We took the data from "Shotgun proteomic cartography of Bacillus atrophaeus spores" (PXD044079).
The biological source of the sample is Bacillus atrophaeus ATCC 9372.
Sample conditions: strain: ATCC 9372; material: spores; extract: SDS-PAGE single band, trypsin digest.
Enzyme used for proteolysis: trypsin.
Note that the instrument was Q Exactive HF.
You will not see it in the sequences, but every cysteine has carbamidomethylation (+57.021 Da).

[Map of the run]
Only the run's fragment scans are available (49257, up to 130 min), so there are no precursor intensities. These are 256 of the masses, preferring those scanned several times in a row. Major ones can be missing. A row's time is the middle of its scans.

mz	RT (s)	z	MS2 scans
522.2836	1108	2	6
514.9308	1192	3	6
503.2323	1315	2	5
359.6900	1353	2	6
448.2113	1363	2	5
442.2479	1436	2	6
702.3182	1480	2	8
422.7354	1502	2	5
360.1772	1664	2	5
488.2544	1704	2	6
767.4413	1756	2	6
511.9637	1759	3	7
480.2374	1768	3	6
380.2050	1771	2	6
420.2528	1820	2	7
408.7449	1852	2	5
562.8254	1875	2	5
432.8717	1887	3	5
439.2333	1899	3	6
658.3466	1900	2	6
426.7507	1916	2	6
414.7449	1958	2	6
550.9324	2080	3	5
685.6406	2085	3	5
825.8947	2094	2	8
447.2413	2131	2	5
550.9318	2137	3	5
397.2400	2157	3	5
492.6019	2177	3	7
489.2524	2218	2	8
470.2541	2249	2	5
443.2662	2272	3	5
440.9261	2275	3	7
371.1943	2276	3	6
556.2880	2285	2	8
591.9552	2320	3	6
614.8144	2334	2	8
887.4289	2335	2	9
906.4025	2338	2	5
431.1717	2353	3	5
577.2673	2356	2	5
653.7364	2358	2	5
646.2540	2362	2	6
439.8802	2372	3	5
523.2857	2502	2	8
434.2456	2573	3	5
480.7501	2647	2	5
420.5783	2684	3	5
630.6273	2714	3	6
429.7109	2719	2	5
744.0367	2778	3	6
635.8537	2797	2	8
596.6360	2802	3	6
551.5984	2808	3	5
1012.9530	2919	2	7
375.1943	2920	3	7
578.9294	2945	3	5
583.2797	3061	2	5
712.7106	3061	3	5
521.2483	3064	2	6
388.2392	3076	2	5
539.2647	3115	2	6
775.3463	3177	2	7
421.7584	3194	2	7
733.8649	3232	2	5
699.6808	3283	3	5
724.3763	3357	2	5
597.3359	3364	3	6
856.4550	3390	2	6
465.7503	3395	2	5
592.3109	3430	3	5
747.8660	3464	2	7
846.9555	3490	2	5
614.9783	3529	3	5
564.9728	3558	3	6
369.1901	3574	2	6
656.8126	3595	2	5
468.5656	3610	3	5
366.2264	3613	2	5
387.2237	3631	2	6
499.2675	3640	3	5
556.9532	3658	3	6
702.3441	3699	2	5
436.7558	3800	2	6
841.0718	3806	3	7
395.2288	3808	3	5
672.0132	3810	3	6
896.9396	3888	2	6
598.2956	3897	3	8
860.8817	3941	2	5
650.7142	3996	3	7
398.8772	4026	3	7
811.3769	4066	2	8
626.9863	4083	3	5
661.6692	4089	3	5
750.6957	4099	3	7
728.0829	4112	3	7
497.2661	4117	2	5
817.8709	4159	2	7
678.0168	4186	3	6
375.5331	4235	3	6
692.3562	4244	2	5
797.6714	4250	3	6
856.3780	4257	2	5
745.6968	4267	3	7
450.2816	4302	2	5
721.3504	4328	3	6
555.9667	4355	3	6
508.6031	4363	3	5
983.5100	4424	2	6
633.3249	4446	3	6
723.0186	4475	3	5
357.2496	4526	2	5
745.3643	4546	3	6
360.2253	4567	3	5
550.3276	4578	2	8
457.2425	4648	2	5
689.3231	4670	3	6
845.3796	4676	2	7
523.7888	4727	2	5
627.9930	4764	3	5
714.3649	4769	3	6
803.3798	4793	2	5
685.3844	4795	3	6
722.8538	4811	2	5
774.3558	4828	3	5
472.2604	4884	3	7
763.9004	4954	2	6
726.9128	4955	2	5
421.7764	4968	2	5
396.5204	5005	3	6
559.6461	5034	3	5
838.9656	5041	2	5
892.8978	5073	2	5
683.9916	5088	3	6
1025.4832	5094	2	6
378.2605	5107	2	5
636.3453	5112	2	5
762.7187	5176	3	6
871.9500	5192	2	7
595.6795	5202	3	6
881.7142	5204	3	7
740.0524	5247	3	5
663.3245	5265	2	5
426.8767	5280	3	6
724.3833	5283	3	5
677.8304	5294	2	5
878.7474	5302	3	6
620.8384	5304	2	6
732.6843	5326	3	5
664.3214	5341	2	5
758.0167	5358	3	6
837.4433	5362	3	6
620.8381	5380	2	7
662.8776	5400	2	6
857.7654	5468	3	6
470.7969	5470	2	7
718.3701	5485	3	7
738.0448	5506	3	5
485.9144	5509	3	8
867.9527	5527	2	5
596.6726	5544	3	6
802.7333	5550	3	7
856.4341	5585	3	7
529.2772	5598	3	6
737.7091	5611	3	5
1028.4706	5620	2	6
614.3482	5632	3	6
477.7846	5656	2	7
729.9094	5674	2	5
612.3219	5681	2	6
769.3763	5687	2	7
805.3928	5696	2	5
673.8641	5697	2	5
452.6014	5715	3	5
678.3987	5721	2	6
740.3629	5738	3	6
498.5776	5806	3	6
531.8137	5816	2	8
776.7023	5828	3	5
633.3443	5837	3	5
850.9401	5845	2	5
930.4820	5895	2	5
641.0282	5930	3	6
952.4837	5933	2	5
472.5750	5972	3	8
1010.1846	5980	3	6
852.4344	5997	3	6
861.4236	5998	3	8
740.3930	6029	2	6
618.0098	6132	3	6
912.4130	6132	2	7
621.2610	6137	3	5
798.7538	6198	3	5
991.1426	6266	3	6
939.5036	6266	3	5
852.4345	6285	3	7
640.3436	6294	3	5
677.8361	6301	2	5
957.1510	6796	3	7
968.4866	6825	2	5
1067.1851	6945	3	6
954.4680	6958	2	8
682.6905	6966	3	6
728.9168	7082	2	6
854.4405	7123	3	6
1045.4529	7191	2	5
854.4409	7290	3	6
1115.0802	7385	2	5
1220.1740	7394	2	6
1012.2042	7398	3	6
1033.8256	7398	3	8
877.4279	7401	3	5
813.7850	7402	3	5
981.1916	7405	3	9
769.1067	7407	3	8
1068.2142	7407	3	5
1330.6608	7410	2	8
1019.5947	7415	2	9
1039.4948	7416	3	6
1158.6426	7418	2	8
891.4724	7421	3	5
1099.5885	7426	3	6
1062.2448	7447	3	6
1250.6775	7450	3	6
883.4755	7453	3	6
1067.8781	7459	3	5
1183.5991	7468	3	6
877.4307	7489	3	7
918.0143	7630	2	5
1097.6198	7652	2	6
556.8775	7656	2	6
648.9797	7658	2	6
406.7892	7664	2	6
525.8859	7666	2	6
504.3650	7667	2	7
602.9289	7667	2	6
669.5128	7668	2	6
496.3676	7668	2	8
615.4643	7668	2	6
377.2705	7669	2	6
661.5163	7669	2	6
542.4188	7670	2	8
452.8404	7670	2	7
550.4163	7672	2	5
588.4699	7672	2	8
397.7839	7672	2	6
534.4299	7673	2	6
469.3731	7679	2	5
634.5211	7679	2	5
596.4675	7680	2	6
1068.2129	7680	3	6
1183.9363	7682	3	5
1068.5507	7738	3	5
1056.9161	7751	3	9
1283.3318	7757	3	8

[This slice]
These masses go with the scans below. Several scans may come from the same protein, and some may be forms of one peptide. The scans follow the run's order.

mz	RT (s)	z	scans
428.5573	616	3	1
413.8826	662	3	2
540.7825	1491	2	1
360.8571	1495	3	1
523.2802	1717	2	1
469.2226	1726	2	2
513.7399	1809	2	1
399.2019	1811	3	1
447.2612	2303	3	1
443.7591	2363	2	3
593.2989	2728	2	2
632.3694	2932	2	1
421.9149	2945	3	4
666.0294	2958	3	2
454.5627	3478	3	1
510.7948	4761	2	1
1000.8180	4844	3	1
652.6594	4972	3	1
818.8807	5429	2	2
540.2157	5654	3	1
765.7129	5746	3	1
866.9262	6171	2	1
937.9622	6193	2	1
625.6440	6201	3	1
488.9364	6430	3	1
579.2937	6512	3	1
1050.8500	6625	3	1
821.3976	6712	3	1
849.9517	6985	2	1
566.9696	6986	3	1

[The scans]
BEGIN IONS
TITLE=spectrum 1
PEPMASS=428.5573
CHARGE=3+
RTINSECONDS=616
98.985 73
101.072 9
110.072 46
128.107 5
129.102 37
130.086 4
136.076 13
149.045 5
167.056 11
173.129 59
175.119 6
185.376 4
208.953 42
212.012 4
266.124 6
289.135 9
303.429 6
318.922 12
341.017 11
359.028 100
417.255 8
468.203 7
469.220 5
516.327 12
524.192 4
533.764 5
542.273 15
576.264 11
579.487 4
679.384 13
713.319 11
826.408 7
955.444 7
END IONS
Plausible peptides: {"TVKEIHEENGK": "99%"}
Peak identities:
576.26  y5
713.32  y6 +H
826.41  y7 +I
955.44  y8 +E
542.27  y9++ +K
129.10  y1-H2O
130.09  y1-NH3
469.22  y8-H2O++
533.76  y9-NH3++
173.13  a2
110.07  imm. H

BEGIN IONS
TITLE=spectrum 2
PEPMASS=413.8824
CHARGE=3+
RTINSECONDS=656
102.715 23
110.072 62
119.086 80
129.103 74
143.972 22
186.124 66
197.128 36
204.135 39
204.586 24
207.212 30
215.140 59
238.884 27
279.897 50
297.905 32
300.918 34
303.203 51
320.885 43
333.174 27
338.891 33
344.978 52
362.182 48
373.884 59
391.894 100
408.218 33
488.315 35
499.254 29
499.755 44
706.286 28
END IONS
Plausible peptides: {"EIHEENGKVGK": "90%"}
Peak identities:
204.14  y2 +GK
303.20  y3 +V
488.32  y5 +GK
499.25  y9++
333.17  y9+++
129.10  y1-H2O
186.12  y2-H2O
362.18  b3-H2O
215.14  a2
110.07  imm. H

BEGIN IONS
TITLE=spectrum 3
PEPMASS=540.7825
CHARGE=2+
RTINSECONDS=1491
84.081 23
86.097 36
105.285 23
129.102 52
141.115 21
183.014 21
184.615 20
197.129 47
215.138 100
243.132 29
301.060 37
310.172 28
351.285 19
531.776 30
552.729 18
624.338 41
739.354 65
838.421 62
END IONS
Plausible peptides: {"EIVDGKEYK": "99%"}
Peak identities:
310.17  y2 +YK
739.35  y6
838.42  y7 +V
243.13  b2 +EI
129.10  y1-H2O
215.14  a2
531.78  precursor-H2O++
84.08  imm. K-NH3
86.10  imm. L/I

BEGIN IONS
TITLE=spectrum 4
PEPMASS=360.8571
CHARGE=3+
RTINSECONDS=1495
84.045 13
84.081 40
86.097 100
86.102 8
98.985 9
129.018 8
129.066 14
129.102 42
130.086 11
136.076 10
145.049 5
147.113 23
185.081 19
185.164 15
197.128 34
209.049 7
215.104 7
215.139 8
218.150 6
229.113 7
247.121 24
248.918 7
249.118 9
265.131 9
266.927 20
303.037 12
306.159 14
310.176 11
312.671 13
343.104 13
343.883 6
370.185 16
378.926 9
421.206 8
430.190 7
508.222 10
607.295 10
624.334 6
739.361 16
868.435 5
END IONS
Plausible peptides: {"EIVDGKEYK": "99%"}
Peak identities:
147.11  y1 +K
310.18  y2 +Y
624.33  y5 +GKE
312.67  y5++
739.36  y6 +D
370.19  y6++
129.10  y1-H2O
130.09  y1-NH3
421.21  y3-H2O
215.14  a2
430.19  internal DGKE
84.05  imm. E-H2O
84.08  imm. K-NH3
86.10  imm. L/I
136.08  imm. Y

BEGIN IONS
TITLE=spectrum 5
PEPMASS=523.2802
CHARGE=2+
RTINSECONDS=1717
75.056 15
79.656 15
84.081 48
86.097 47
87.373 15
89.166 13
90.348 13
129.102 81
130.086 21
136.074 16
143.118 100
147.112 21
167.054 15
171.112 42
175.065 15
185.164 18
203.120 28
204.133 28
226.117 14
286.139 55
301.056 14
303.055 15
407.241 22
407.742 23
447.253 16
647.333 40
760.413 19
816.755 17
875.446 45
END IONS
Plausible peptides: {"GIDLAEKDGK": "99%"}
Peak identities:
147.11  y1 +K
204.13  y2 +G
447.25  y4 +KD
647.33  y6 +AE
760.41  y7 +L
875.45  y8 +D
171.11  b2 +GI
286.14  b3 +D
129.10  y1-H2O
130.09  y1-NH3
143.12  a2
84.08  imm. K-NH3
86.10  imm. L/I

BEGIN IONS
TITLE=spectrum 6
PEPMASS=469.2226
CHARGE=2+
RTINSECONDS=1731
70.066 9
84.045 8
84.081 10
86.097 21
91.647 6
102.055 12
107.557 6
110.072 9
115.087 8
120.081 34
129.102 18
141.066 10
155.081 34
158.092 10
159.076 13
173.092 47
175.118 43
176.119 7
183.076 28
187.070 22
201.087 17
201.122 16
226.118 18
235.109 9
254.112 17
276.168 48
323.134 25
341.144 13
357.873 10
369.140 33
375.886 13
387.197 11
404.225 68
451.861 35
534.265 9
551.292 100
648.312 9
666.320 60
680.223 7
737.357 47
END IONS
Plausible peptides: {"EAADFQTR": "99%"}
Peak identities:
175.12  y1 +R
276.17  y2 +T
404.23  y3 +Q
551.29  y4 +F
666.32  y5 +D
737.36  y6 +A
201.09  b2 +EA
158.09  y1-NH3
387.20  y3-NH3
534.27  y4-NH3
648.31  y5-H2O
183.08  b2-H2O
254.11  b3-H2O
369.14  b4-H2O
102.06  a1
173.09  a2
159.08  internal AD-CO
187.07  internal AD
84.05  imm. E-H2O
120.08  imm. F

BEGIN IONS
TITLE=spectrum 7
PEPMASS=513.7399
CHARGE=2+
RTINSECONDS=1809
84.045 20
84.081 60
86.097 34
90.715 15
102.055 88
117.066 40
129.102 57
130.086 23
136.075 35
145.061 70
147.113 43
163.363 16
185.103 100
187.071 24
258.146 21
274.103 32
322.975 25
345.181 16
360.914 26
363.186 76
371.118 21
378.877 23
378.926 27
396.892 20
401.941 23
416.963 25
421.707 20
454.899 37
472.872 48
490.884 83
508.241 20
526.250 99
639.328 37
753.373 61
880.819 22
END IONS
Plausible peptides: {"SGENLYSEK": "99%"}
Peak identities:
147.11  y1 +K
363.19  y3 +SE
526.25  y4 +Y
639.33  y5 +L
753.37  y6 +N
145.06  b2 +SG
274.10  b3 +E
129.10  y1-H2O
130.09  y1-NH3
258.15  y2-H2O
508.24  y4-H2O
371.12  b4-NH3
117.07  a2
187.07  internal GE
84.05  imm. E-H2O
84.08  imm. K-NH3
86.10  imm. L/I
102.06  imm. E
136.08  imm. Y

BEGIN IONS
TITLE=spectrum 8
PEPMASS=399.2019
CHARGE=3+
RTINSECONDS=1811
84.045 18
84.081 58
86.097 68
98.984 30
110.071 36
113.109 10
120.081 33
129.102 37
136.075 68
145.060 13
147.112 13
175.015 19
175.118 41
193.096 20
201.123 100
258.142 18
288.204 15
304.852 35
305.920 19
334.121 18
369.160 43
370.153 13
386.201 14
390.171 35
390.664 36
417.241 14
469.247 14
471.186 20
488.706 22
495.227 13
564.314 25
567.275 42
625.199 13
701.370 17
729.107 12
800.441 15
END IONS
Plausible peptides: {"SGNHVHFEIR": "90%"}
Peak identities:
175.12  y1 +R
288.20  y2 +I
417.24  y3 +E
564.31  y4 +F
701.37  y5 +H
800.44  y6 +V
469.25  y7++ +H
145.06  b2 +SG
495.23  b5 +NHV
84.05  imm. E-H2O
86.10  imm. L/I
110.07  imm. H
120.08  imm. F

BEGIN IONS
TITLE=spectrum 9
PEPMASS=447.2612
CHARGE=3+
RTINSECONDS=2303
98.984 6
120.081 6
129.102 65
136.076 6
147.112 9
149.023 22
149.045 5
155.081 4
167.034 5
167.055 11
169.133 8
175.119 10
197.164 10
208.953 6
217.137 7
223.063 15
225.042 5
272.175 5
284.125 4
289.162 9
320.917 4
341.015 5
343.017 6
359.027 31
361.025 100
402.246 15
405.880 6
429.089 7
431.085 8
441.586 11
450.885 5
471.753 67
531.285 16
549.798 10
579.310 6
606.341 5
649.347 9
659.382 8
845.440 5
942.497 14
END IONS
Plausible peptides: {"KIGVPGEKELGGR": "99%"}
Peak identities:
175.12  y1 +R
289.16  y3 +GG
402.25  y4 +L
531.29  y5 +E
659.38  y6 +K
845.44  y8 +GE
942.50  y9 +P
471.75  y9++
549.80  y11++ +GV
606.34  y12++ +I
441.59  precursor-NH3+++
284.13  internal PGE

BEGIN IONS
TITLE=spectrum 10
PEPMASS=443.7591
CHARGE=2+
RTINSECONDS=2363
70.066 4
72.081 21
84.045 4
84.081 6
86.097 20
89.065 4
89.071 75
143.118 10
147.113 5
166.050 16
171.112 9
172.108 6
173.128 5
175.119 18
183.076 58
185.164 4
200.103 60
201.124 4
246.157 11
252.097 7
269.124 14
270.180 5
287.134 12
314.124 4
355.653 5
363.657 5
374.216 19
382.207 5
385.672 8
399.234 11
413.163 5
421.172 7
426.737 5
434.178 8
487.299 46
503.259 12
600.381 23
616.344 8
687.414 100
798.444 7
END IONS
Plausible peptides: {"AQSILQAR": "99%"}
Peak identities:
175.12  y1 +R
246.16  y2 +A
374.22  y3 +Q
487.30  y4 +L
600.38  y5 +I
687.41  y6 +S
200.10  b2 +AQ
287.13  b3 +S
798.44  y7-NH3
399.23  y7-H2O++
183.08  b2-NH3
269.12  b3-H2O
382.21  b4-H2O
172.11  a2
173.13  internal SI-CO
201.12  internal SI
84.05  imm. Q-NH3
86.10  imm. L/I

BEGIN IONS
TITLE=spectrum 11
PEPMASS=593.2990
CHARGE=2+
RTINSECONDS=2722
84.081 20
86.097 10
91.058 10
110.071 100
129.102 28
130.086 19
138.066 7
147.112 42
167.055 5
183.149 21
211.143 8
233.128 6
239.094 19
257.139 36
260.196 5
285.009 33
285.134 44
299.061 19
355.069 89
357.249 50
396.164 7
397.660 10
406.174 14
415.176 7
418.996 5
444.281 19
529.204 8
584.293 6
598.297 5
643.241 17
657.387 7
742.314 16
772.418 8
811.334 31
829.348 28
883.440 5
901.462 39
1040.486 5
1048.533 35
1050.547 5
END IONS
Plausible peptides: {"HFEDNVSPIK": "99%"}
Peak identities:
147.11  y1 +K
260.20  y2 +I
357.25  y3 +P
444.28  y4 +S
657.39  y6 +NV
772.42  y7 +D
901.46  y8 +E
1048.53  y9 +F
285.13  b2 +HF
529.20  b4 +ED
643.24  b5 +N
742.31  b6 +V
829.35  b7 +S
415.18  b7++
129.10  y1-H2O
130.09  y1-NH3
396.16  b3-H2O
811.33  b7-H2O
406.17  b7-H2O++
257.14  a2
584.29  precursor-H2O++
183.15  internal PI-CO
211.14  internal PI
84.08  imm. K-NH3
86.10  imm. L/I
110.07  imm. H

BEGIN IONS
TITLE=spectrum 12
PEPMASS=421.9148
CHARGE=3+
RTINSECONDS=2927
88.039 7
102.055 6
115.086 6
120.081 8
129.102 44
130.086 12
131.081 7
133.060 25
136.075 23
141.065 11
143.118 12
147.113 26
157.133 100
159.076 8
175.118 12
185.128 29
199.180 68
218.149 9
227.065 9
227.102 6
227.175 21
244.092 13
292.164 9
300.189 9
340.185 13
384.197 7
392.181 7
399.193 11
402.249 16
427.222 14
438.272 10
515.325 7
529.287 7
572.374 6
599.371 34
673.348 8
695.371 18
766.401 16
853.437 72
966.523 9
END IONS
Plausible peptides: {"AIIISAGAEYKK": "99%"}
Peak identities:
147.11  y1 +K
438.27  y3 +YK
695.37  y6 +GAE
766.40  y7 +A
853.44  y8 +S
427.22  y8++
966.52  y9 +I
185.13  b2 +AI
129.10  y1-H2O
130.09  y1-NH3
157.13  a2
131.08  internal SA-CO
141.07  internal SA-H2O
159.08  internal SA
199.18  internal II-CO
227.18  internal II
292.16  internal YK
102.06  imm. E
136.08  imm. Y

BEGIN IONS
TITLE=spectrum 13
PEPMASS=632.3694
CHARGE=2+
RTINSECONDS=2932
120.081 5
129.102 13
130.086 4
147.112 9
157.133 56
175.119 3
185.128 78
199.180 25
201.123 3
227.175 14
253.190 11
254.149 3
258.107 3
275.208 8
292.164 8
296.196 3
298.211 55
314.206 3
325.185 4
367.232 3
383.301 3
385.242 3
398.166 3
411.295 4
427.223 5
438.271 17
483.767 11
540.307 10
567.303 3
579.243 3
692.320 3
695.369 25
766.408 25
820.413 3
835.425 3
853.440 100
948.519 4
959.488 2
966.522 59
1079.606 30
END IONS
The same neutral mass as scan 12, at another charge and at about the same time. Shared peaks include that scan's b2, y1, y3, y6, y7, y8, y8++ and y9.
Plausible peptides: {"AIIISAGAEYKK": "99%"}
Peak identities:
147.11  y1 +K
275.21  y2 +K
438.27  y3 +Y
695.37  y6 +GAE
766.41  y7 +A
853.44  y8 +S
427.22  y8++
966.52  y9 +I
483.77  y9++
1079.61  y10 +I
540.31  y10++
185.13  b2 +AI
298.21  b3 +I
411.30  b4 +I
129.10  y1-H2O
130.09  y1-NH3
835.43  y8-H2O
948.52  y9-H2O
157.13  a2
383.30  a4
199.18  internal II-CO
201.12  internal IS
227.18  internal II
258.11  internal GAE
292.16  internal YK
296.20  internal IIS-H2O
314.21  internal IIS
385.24  internal IISA

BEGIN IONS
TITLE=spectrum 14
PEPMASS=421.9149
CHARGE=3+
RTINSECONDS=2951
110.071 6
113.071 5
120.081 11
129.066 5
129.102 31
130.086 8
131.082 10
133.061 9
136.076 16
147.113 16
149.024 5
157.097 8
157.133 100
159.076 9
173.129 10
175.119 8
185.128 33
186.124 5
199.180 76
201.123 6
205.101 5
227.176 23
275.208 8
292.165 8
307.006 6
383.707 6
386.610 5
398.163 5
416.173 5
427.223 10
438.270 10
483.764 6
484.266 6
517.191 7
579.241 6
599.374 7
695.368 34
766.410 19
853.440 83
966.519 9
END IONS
The same precursor as scan 12 and at about the same time. The peaks in common include that scan's b2, y1, y3, y6, y7, y8, y8++ and y9.
Plausible peptides: {"AIIISAGAEYKK": "99%"}
Peak identities:
147.11  y1 +K
275.21  y2 +K
438.27  y3 +Y
695.37  y6 +GAE
766.41  y7 +A
383.71  y7++
853.44  y8 +S
427.22  y8++
966.52  y9 +I
483.76  y9++
185.13  b2 +AI
129.10  y1-H2O
130.09  y1-NH3
157.13  a2
129.07  internal AG
131.08  internal SA-CO
159.08  internal SA
173.13  internal IS-CO
199.18  internal II-CO
201.12  internal IS
227.18  internal II
292.17  internal YK
136.08  imm. Y
484.27  y9++ 13C

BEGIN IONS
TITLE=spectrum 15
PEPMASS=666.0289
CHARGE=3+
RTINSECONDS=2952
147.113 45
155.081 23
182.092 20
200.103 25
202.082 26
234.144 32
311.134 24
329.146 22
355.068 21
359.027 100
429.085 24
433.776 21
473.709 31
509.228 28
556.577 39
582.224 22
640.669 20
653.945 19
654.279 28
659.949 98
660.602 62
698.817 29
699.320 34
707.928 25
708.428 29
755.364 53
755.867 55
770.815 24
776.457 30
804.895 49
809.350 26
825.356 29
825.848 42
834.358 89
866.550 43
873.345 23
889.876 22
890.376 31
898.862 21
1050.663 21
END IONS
Plausible peptides: {"SNNEHGVAHAIHELVLKK": "99%"}
Peak identities:
147.11  y1 +K
866.55  y7
433.78  y7++
1050.66  y9 +AI
707.93  y13++
776.46  y14++ +H
202.08  b2 +SN
582.22  b5 +NEH
809.35  b8 +GVA
473.71  b9++ +H
509.23  b10++ +A
698.82  b13++ +IHE
755.36  b14++ +L
804.90  b15++ +V
699.32  b13++ 13C
708.43  y13++ 13C
755.87  b14++ 13C

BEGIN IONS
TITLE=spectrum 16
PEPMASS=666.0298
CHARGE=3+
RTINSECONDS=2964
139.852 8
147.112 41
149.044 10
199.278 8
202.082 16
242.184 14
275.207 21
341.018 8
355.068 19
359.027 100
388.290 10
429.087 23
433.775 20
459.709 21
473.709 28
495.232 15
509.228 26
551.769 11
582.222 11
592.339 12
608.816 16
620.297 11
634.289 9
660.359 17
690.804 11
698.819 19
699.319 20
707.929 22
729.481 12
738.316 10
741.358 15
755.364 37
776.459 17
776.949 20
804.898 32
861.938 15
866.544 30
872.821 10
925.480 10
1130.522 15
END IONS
Same precursor as scan 15 and at about the same time. Shared peaks include that scan's b13++, b14++, b15++, y1, y7, y7++, y13++ and y14++.
Plausible peptides: {"SNNEHGVAHAIHELVLKK": "99%"}
Peak identities:
147.11  y1 +K
275.21  y2 +K
388.29  y3 +L
729.48  y6 +ELV
866.54  y7 +H
433.78  y7++
707.93  y13++
776.46  y14++ +H
202.08  b2 +SN
582.22  b5 +NEH
738.32  b7 +GV
473.71  b9++ +AH
509.23  b10++ +A
1130.52  b11 +I
698.82  b13++ +HE
755.36  b14++ +L
804.90  b15++ +V
925.48  b17++ +LK
660.36  precursor-NH3+++
242.18  internal LK
699.32  b13++ 13C

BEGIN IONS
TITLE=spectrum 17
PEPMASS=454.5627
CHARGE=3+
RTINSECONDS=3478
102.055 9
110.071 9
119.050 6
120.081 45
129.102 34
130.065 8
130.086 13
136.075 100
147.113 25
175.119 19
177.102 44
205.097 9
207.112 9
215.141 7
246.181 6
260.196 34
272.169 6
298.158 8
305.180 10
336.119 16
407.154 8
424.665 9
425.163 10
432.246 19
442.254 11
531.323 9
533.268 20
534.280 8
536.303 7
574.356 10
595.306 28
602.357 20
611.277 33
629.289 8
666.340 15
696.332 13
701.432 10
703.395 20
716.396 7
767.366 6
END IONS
Plausible peptides: {"KFGAEYAYGDIK": "99%"}
Peak identities:
147.11  y1 +K
260.20  y2 +I
432.25  y4 +GD
595.31  y5 +Y
298.16  y5++
666.34  y6 +A
533.27  b5
696.33  b6 +Y
767.37  b7 +A
129.10  y1-H2O
130.09  y1-NH3
177.10  internal FG-CO
205.10  internal FG
336.12  internal YGD
407.15  internal AYGD
102.06  imm. E
120.08  imm. F
136.08  imm. Y

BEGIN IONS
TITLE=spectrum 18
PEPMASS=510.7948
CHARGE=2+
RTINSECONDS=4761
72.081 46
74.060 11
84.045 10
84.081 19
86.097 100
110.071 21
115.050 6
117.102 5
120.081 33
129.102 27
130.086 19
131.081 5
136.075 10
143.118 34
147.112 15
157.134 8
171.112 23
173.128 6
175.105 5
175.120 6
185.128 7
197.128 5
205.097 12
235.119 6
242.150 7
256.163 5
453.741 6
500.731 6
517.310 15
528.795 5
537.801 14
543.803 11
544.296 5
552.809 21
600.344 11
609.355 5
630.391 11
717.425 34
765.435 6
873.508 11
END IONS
Plausible peptides: {"FGVSIQTIR": "99%"}
Peak identities:
175.12  y1 +R
517.31  y4 +QTI
630.39  y5 +I
717.43  y6 +S
873.51  y8 +GV
205.10  b2 +FG
242.15  internal IQ
72.08  imm. V
74.06  imm. T
84.05  imm. Q-NH3
86.10  imm. L/I
120.08  imm. F

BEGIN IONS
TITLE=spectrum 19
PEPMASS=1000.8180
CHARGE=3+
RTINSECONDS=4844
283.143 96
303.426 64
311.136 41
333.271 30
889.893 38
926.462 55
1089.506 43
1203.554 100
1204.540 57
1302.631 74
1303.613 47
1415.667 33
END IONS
Plausible peptides: {"FYETDAAKEEKEAALVNYNNTYSLSK as its M+2 isotope": "60%"}
Peak identities:
926.46  y8
1089.51  y9 +Y
1203.55  y10 +N
1302.63  y11 +V
311.14  b2 +FY
283.14  a2

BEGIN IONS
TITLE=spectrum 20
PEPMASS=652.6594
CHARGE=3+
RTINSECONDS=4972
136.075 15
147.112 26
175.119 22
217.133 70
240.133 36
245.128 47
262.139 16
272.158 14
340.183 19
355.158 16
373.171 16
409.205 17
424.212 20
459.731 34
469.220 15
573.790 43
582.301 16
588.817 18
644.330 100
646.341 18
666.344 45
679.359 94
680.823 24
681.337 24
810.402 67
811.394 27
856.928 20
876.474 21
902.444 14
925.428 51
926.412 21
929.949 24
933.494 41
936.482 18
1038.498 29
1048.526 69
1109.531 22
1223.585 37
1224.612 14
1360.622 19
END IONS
Plausible peptides: unknown

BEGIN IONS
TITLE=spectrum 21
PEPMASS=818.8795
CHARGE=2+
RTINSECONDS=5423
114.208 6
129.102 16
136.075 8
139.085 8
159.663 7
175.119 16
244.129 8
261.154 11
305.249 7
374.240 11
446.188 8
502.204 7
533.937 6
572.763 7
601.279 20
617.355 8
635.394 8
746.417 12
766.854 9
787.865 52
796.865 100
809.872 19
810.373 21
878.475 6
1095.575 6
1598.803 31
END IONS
Plausible peptides: unidentified

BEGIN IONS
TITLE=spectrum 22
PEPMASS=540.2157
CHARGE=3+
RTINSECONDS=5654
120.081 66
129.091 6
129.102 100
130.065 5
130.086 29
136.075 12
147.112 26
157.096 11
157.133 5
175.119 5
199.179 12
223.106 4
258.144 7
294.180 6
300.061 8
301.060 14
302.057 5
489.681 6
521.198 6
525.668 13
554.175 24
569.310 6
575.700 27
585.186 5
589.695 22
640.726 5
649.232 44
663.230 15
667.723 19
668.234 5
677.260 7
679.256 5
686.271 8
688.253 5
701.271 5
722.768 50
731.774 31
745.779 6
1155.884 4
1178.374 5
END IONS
Plausible peptides: {"GVSYCAVCDGAFFK, carrying a calcium ion in place of two protons (+37.947 Da) at an undetermined site": "40%"}
Peak identities:
147.11  y1 +K
294.18  y2 +F
569.31  y5 +GAF
688.25  y11++
731.77  y12++ +S
157.10  b2 +GV
1178.37  b11
130.09  y1-NH3
679.26  y11-H2O++
722.77  y12-H2O++
129.10  a2
120.08  imm. F
136.08  imm. Y

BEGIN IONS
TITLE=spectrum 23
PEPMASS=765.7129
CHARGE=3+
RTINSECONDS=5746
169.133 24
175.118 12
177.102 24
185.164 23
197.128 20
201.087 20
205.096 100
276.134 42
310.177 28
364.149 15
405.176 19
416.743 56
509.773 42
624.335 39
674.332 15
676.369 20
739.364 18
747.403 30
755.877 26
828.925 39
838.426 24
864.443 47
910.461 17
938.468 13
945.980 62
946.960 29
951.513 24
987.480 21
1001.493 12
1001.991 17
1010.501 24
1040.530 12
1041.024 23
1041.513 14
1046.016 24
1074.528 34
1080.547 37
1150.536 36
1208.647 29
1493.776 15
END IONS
Relative to scan 3, the neutral mass is about 1214.57 Da heavier. Shared peaks include that scan's y2, y6 and y7.
Plausible peptides: {"FGAEYAYGDIKEIVDGKEYK": "99%"}
Peak identities:
310.18  y2 +YK
624.34  y5 +GKE
739.36  y6 +D
838.43  y7 +V
951.51  y8 +I
1080.55  y9 +E
1208.65  y10 +K
1493.78  y13 +GDI
747.40  y13++
828.93  y14++ +Y
864.44  y15++ +A
945.98  y16++ +Y
1010.50  y17++ +E
1046.02  y18++ +A
1074.53  y19++ +G
205.10  b2 +FG
276.13  b3 +A
405.18  b4 +E
1001.49  y17-H2O++
1001.99  y17-NH3++
177.10  a2
201.09  internal AE
364.15  internal AEY

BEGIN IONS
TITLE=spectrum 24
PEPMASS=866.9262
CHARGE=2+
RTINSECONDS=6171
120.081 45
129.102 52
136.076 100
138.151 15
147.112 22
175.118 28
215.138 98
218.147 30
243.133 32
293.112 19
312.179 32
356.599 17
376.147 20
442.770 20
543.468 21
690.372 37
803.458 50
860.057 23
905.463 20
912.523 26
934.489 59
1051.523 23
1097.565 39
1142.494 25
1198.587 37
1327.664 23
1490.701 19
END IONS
Plausible peptides: {"EIYETYMINTLQSK": "99%"}
Peak identities:
147.11  y1 +K
690.37  y6
803.46  y7 +I
934.49  y8 +M
1097.57  y9 +Y
1198.59  y10 +T
1327.66  y11 +E
1490.70  y12 +Y
243.13  b2 +EI
129.10  y1-H2O
215.14  a2
293.11  internal YE
136.08  imm. Y

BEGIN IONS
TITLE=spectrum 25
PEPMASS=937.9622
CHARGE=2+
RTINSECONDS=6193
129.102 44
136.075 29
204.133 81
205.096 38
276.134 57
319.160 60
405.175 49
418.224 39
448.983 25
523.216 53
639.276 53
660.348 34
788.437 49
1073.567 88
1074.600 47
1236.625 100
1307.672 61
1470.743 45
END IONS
Against scan 23, the neutral mass is about 420.21 Da lighter. Shared peaks include scan 23's b2, b3 and b4. Shifted by that mass: that scan's y5 to 204.13 (y2 here), y6 to 319.16 (y3 here), y7 to 418.22 (y4 here), y9 to 660.35 (y6 here), y10 to 788.44 (y7 here).
Plausible peptides: {"FGAEYAYGDIKEIVDGK": "99%"}
Peak identities:
204.13  y2 +GK
319.16  y3 +D
418.22  y4 +V
660.35  y6 +EI
788.44  y7 +K
1073.57  y10 +GDI
1236.63  y11 +Y
1307.67  y12 +A
1470.74  y13 +Y
205.10  b2 +FG
276.13  b3 +A
405.18  b4 +E
639.28  b6 +YA
129.10  y1-H2O
136.08  imm. Y

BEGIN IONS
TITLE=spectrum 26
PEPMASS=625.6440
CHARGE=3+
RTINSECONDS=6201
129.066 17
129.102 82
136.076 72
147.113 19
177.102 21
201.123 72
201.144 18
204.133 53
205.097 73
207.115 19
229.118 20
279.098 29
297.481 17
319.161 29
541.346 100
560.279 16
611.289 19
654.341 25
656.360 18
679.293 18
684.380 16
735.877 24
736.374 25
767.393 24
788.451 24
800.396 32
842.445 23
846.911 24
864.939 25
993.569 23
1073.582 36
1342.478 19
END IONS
The same neutral mass as scan 25, in a different charge state and at about the same time. Shared peaks include that scan's b2, y2, y3, y7 and y10.
Plausible peptides: {"FGAEYAYGDIKEIVDGK": "99%"}
Peak identities:
147.11  y1 +K
204.13  y2 +G
319.16  y3 +D
788.45  y7
1073.58  y10 +GDI
654.34  y12++ +AY
735.88  y13++ +Y
800.40  y14++ +E
205.10  b2 +FG
129.10  y1-H2O
177.10  a2
136.08  imm. Y
736.37  y13++ 13C

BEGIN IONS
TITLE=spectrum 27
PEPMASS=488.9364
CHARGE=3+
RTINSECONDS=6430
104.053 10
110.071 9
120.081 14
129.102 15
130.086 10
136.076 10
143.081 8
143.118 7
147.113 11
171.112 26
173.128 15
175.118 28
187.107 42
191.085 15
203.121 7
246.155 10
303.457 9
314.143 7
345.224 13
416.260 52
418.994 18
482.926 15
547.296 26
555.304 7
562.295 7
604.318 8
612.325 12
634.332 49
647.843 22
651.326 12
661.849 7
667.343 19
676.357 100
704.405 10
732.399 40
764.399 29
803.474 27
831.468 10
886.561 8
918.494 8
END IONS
Plausible peptides: no confident match

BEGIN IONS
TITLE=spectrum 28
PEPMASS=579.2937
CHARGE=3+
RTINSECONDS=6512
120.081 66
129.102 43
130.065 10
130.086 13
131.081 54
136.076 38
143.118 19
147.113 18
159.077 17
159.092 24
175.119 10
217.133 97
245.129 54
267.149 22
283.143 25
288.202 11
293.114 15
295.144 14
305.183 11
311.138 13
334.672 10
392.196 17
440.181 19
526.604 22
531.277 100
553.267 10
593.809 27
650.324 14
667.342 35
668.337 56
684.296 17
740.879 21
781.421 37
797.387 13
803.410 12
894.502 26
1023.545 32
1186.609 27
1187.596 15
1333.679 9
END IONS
Plausible peptides: {"SAPFFYEILHPEASK": "99%"}
Peak identities:
147.11  y1 +K
305.18  y3 +AS
531.28  y5 +PE
668.34  y6 +H
334.67  y6++
781.42  y7 +L
894.50  y8 +I
1023.55  y9 +E
1186.61  y10 +Y
593.81  y10++
1333.68  y11 +F
667.34  y11++
740.88  y12++ +F
526.60  y13+++ +P
159.08  b2 +SA
129.10  y1-H2O
130.09  y1-NH3
650.32  y6-H2O
1187.60  b10-H2O
131.08  a2
217.13  internal PF-CO
245.13  internal PF
267.15  internal FF-CO
283.14  internal FY-CO
293.11  internal YE
295.14  internal FF
311.14  internal FY
392.20  internal PFF
440.18  internal FYE
553.27  internal FYEI
797.39  internal PFFYEI
120.08  imm. F
136.08  imm. Y

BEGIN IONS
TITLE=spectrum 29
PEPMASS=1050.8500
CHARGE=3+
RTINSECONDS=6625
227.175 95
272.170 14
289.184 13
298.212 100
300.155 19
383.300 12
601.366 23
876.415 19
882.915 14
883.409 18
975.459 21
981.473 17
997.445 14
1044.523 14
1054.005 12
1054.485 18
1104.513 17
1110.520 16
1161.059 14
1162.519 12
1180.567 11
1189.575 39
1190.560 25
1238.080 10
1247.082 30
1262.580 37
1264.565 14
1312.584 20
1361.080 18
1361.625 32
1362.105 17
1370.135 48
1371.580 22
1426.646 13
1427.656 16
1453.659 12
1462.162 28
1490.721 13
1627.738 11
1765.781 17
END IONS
Plausible peptides: {"LIAIDMDGTLLNDHHEVSAEVCDALQAAK as its M+1 isotope": "99%"}
Peak identities:
289.18  y3 +AAK
601.37  y6 +ALQ
876.42  y8 +CD
1262.58  y12
1490.72  y14 +EV
882.92  y16++ +HH
997.45  y18++ +ND
1054.01  y19++ +L
1110.52  y20++ +L
1161.06  y21++ +T
1189.58  y22++ +G
1247.08  y23++ +D
1312.58  y24++ +M
1370.14  y25++ +D
1426.65  y26++ +I
1462.16  y27++ +A
227.18  b2 +LI
298.21  b3 +A
1180.57  y22-H2O++
1238.08  y23-H2O++
1361.63  y25-NH3++
1453.66  y27-NH3++
1044.52  precursor-H2O+++
300.16  internal AID

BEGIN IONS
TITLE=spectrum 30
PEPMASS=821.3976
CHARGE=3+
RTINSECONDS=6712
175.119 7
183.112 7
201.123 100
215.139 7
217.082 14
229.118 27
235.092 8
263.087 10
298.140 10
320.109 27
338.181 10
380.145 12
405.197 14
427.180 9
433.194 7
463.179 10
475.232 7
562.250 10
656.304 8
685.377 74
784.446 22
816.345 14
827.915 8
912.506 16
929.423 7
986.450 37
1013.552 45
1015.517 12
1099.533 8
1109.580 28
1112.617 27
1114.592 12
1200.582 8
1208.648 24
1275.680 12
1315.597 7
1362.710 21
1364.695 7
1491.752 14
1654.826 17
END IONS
Plausible peptides: {"DISEYTVYESYVTQVPLHYR": "99%"}
Peak identities:
175.12  y1 +R
338.18  y2 +Y
685.38  y5 +PLH
784.45  y6 +V
912.51  y7 +Q
1013.55  y8 +T
1112.62  y9 +V
1275.68  y10 +Y
1362.71  y11 +S
1491.75  y12 +E
1654.83  y13 +Y
827.92  y13++
229.12  b2 +DI
298.14  b3-H2O
427.18  b4-H2O
201.12  a2
217.08  internal SE
380.15  internal SEY
Probably co-isolated: LTLDTIGLCGFNYR (2+, m/z 821.92): b2 215.14, y6 816.35, y7 929.42, y8 986.45, y9 1099.53, y10 1200.58

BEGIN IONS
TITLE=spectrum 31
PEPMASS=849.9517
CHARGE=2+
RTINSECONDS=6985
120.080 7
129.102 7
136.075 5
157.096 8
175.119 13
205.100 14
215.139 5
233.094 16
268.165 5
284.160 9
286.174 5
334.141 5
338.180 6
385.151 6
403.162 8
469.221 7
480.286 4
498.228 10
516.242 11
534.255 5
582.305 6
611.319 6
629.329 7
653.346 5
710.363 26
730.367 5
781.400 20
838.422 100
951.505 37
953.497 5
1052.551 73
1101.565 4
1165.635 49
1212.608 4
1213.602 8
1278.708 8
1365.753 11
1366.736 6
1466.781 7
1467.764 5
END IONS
Plausible peptides: {"TMTSLLTLGAGALMYR": "99%"}
Peak identities:
175.12  y1 +R
338.18  y2 +Y
469.22  y3 +M
582.31  y4 +L
653.35  y5 +A
710.36  y6 +G
781.40  y7 +A
838.42  y8 +G
951.51  y9 +L
1052.55  y10 +T
1165.64  y11 +L
1278.71  y12 +L
1365.75  y13 +S
233.09  b2 +TM
334.14  b3 +T
534.26  b5 +SL
403.16  b4-H2O
516.24  b5-H2O
629.33  b6-H2O
205.10  a2
215.14  internal LT
136.08  imm. Y

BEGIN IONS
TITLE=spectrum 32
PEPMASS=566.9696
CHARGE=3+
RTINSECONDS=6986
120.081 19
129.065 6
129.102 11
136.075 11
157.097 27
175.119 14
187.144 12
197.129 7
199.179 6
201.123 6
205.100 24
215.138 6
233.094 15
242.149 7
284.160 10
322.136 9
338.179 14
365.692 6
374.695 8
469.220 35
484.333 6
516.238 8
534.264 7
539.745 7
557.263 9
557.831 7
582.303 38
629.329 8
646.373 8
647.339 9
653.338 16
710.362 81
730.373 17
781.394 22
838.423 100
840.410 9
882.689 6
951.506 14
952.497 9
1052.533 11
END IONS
Same neutral mass as scan 31, at another charge and at about the same time. The peaks in common include scan 31's y2, y3, y4, y5, y6, y7, y8 and y9.
Plausible peptides: {"TMTSLLTLGAGALMYR": "99%"}
Peak identities:
175.12  y1 +R
338.18  y2 +Y
469.22  y3 +M
582.30  y4 +L
653.34  y5 +A
710.36  y6 +G
781.39  y7 +A
838.42  y8 +G
951.51  y9 +L
233.09  b2 +TM
534.26  b5 +TSL
647.34  b6 +L
516.24  b5-H2O
629.33  b6-H2O
730.37  b7-H2O
205.10  a2
129.07  internal GA
187.14  internal LT-CO
197.13  internal LT-H2O
201.12  internal SL
215.14  internal LT
242.15  internal LGA
136.08  imm. Y

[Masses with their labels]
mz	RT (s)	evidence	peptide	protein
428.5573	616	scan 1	TVKEIHEENGK	Thioredoxin reductase (A0ABM5M1P7)
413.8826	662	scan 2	EIHEENGKVGK	Thioredoxin reductase (A0ABM5M1P7)
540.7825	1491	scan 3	EIVDGKEYK	Thioredoxin reductase (A0ABM5M1P7)
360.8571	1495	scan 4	EIVDGKEYK	Thioredoxin reductase (A0ABM5M1P7)
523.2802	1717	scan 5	GIDLAEKDGK	Forespore protein required for alternative engulfment (A0ABN3ZGV1)
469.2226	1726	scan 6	EAADFQTR	Hydrolase (A0ABM5M2R7)
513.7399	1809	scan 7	SGENLYSEK	Forespore protein required for alternative engulfment (A0ABN3ZGV1)
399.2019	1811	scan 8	SGNHVHFEIR	Forespore protein required for alternative engulfment (A0ABN3ZGV1)
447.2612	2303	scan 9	KIGVPGEKELGGR	Thioredoxin reductase (A0ABM5M1P7)
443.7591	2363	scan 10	AQSILQAR	Thioredoxin reductase (A0ABM5M1P7)
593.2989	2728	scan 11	HFEDNVSPIK	Excinuclease (A0ABM5M0R0)
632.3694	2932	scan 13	AIIISAGAEYKK	Thioredoxin reductase (A0ABM5M1P7)
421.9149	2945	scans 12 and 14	AIIISAGAEYKK	Thioredoxin reductase (A0ABM5M1P7)
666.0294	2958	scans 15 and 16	SNNEHGVAHAIHELVLKK	Hydrolase (A0ABM5M2R7)
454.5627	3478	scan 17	KFGAEYAYGDIK	Thioredoxin reductase (A0ABM5M1P7)
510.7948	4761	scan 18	FGVSIQTIR	fapR
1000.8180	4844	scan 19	FYETDAAKEEKEAALVNYNNTYSLSK as its M+2 isotope (uncertain)	Forespore protein required for alternative engulfment (A0ABN3ZGV1), if the peptide is right
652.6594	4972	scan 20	not assigned	-
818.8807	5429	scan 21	not assigned	-
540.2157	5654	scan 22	GVSYCAVCDGAFFK and a calcium ion in place of two protons (+37.947 Da), position not fixed by the fragments (only a guess)	Thioredoxin reductase (A0ABM5M1P7), if the peptide is right
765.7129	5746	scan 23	FGAEYAYGDIKEIVDGKEYK	Thioredoxin reductase (A0ABM5M1P7)
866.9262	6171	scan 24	EIYETYMINTLQSK	Excinuclease (A0ABM5M0R0)
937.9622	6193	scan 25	FGAEYAYGDIKEIVDGK	Thioredoxin reductase (A0ABM5M1P7)
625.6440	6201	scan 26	FGAEYAYGDIKEIVDGK	Thioredoxin reductase (A0ABM5M1P7)
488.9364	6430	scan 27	not assigned	-
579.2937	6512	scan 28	SAPFFYEILHPEASK	Hydrolase (A0ABM5M2R7)
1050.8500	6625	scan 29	LIAIDMDGTLLNDHHEVSAEVCDALQAAK as its M+1 isotope	Hydrolase (A0ABM5M2R7)
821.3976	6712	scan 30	DISEYTVYESYVTQVPLHYR	Hydrolase (A0ABM5M2R7)
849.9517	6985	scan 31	TMTSLLTLGAGALMYR	DUF3918 domain-containing protein (A0ABN3ZAP9)
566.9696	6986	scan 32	TMTSLLTLGAGALMYR	DUF3918 domain-containing protein (A0ABN3ZAP9)

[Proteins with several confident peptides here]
- Scans 1, 2, 3, 4, 9, 10, 12, 13, 14, 17, 23, 25 and 26: 9 peptides of Thioredoxin reductase (BATR1942_15300, A0ABM5M1P7). These scans cover residues 74-94, 107-130, 182-189 and 203-216 of its 316 residues. Scan 22 may belong here too.
- Scans 5, 7 and 8: 3 peptides of Forespore protein required for alternative engulfment (BATR1942_16195, A0ABN3ZGV1). These scans cover residues 121-130 and 190-208 of its 295 residues. Scan 19 may belong here too.
- Scans 6, 15, 16, 28, 29 and 30: 5 peptides of Hydrolase (BATR1942_17785, A0ABM5M2R7). These scans cover residues 4-32, 120-139, 182-196 and 245-270 of its 270 residues.
- Scans 11 and 24: 2 peptides of Excinuclease (BATR1942_14240, A0ABM5M0R0). These scans cover residues 72-81 and 102-115 of its 124 residues.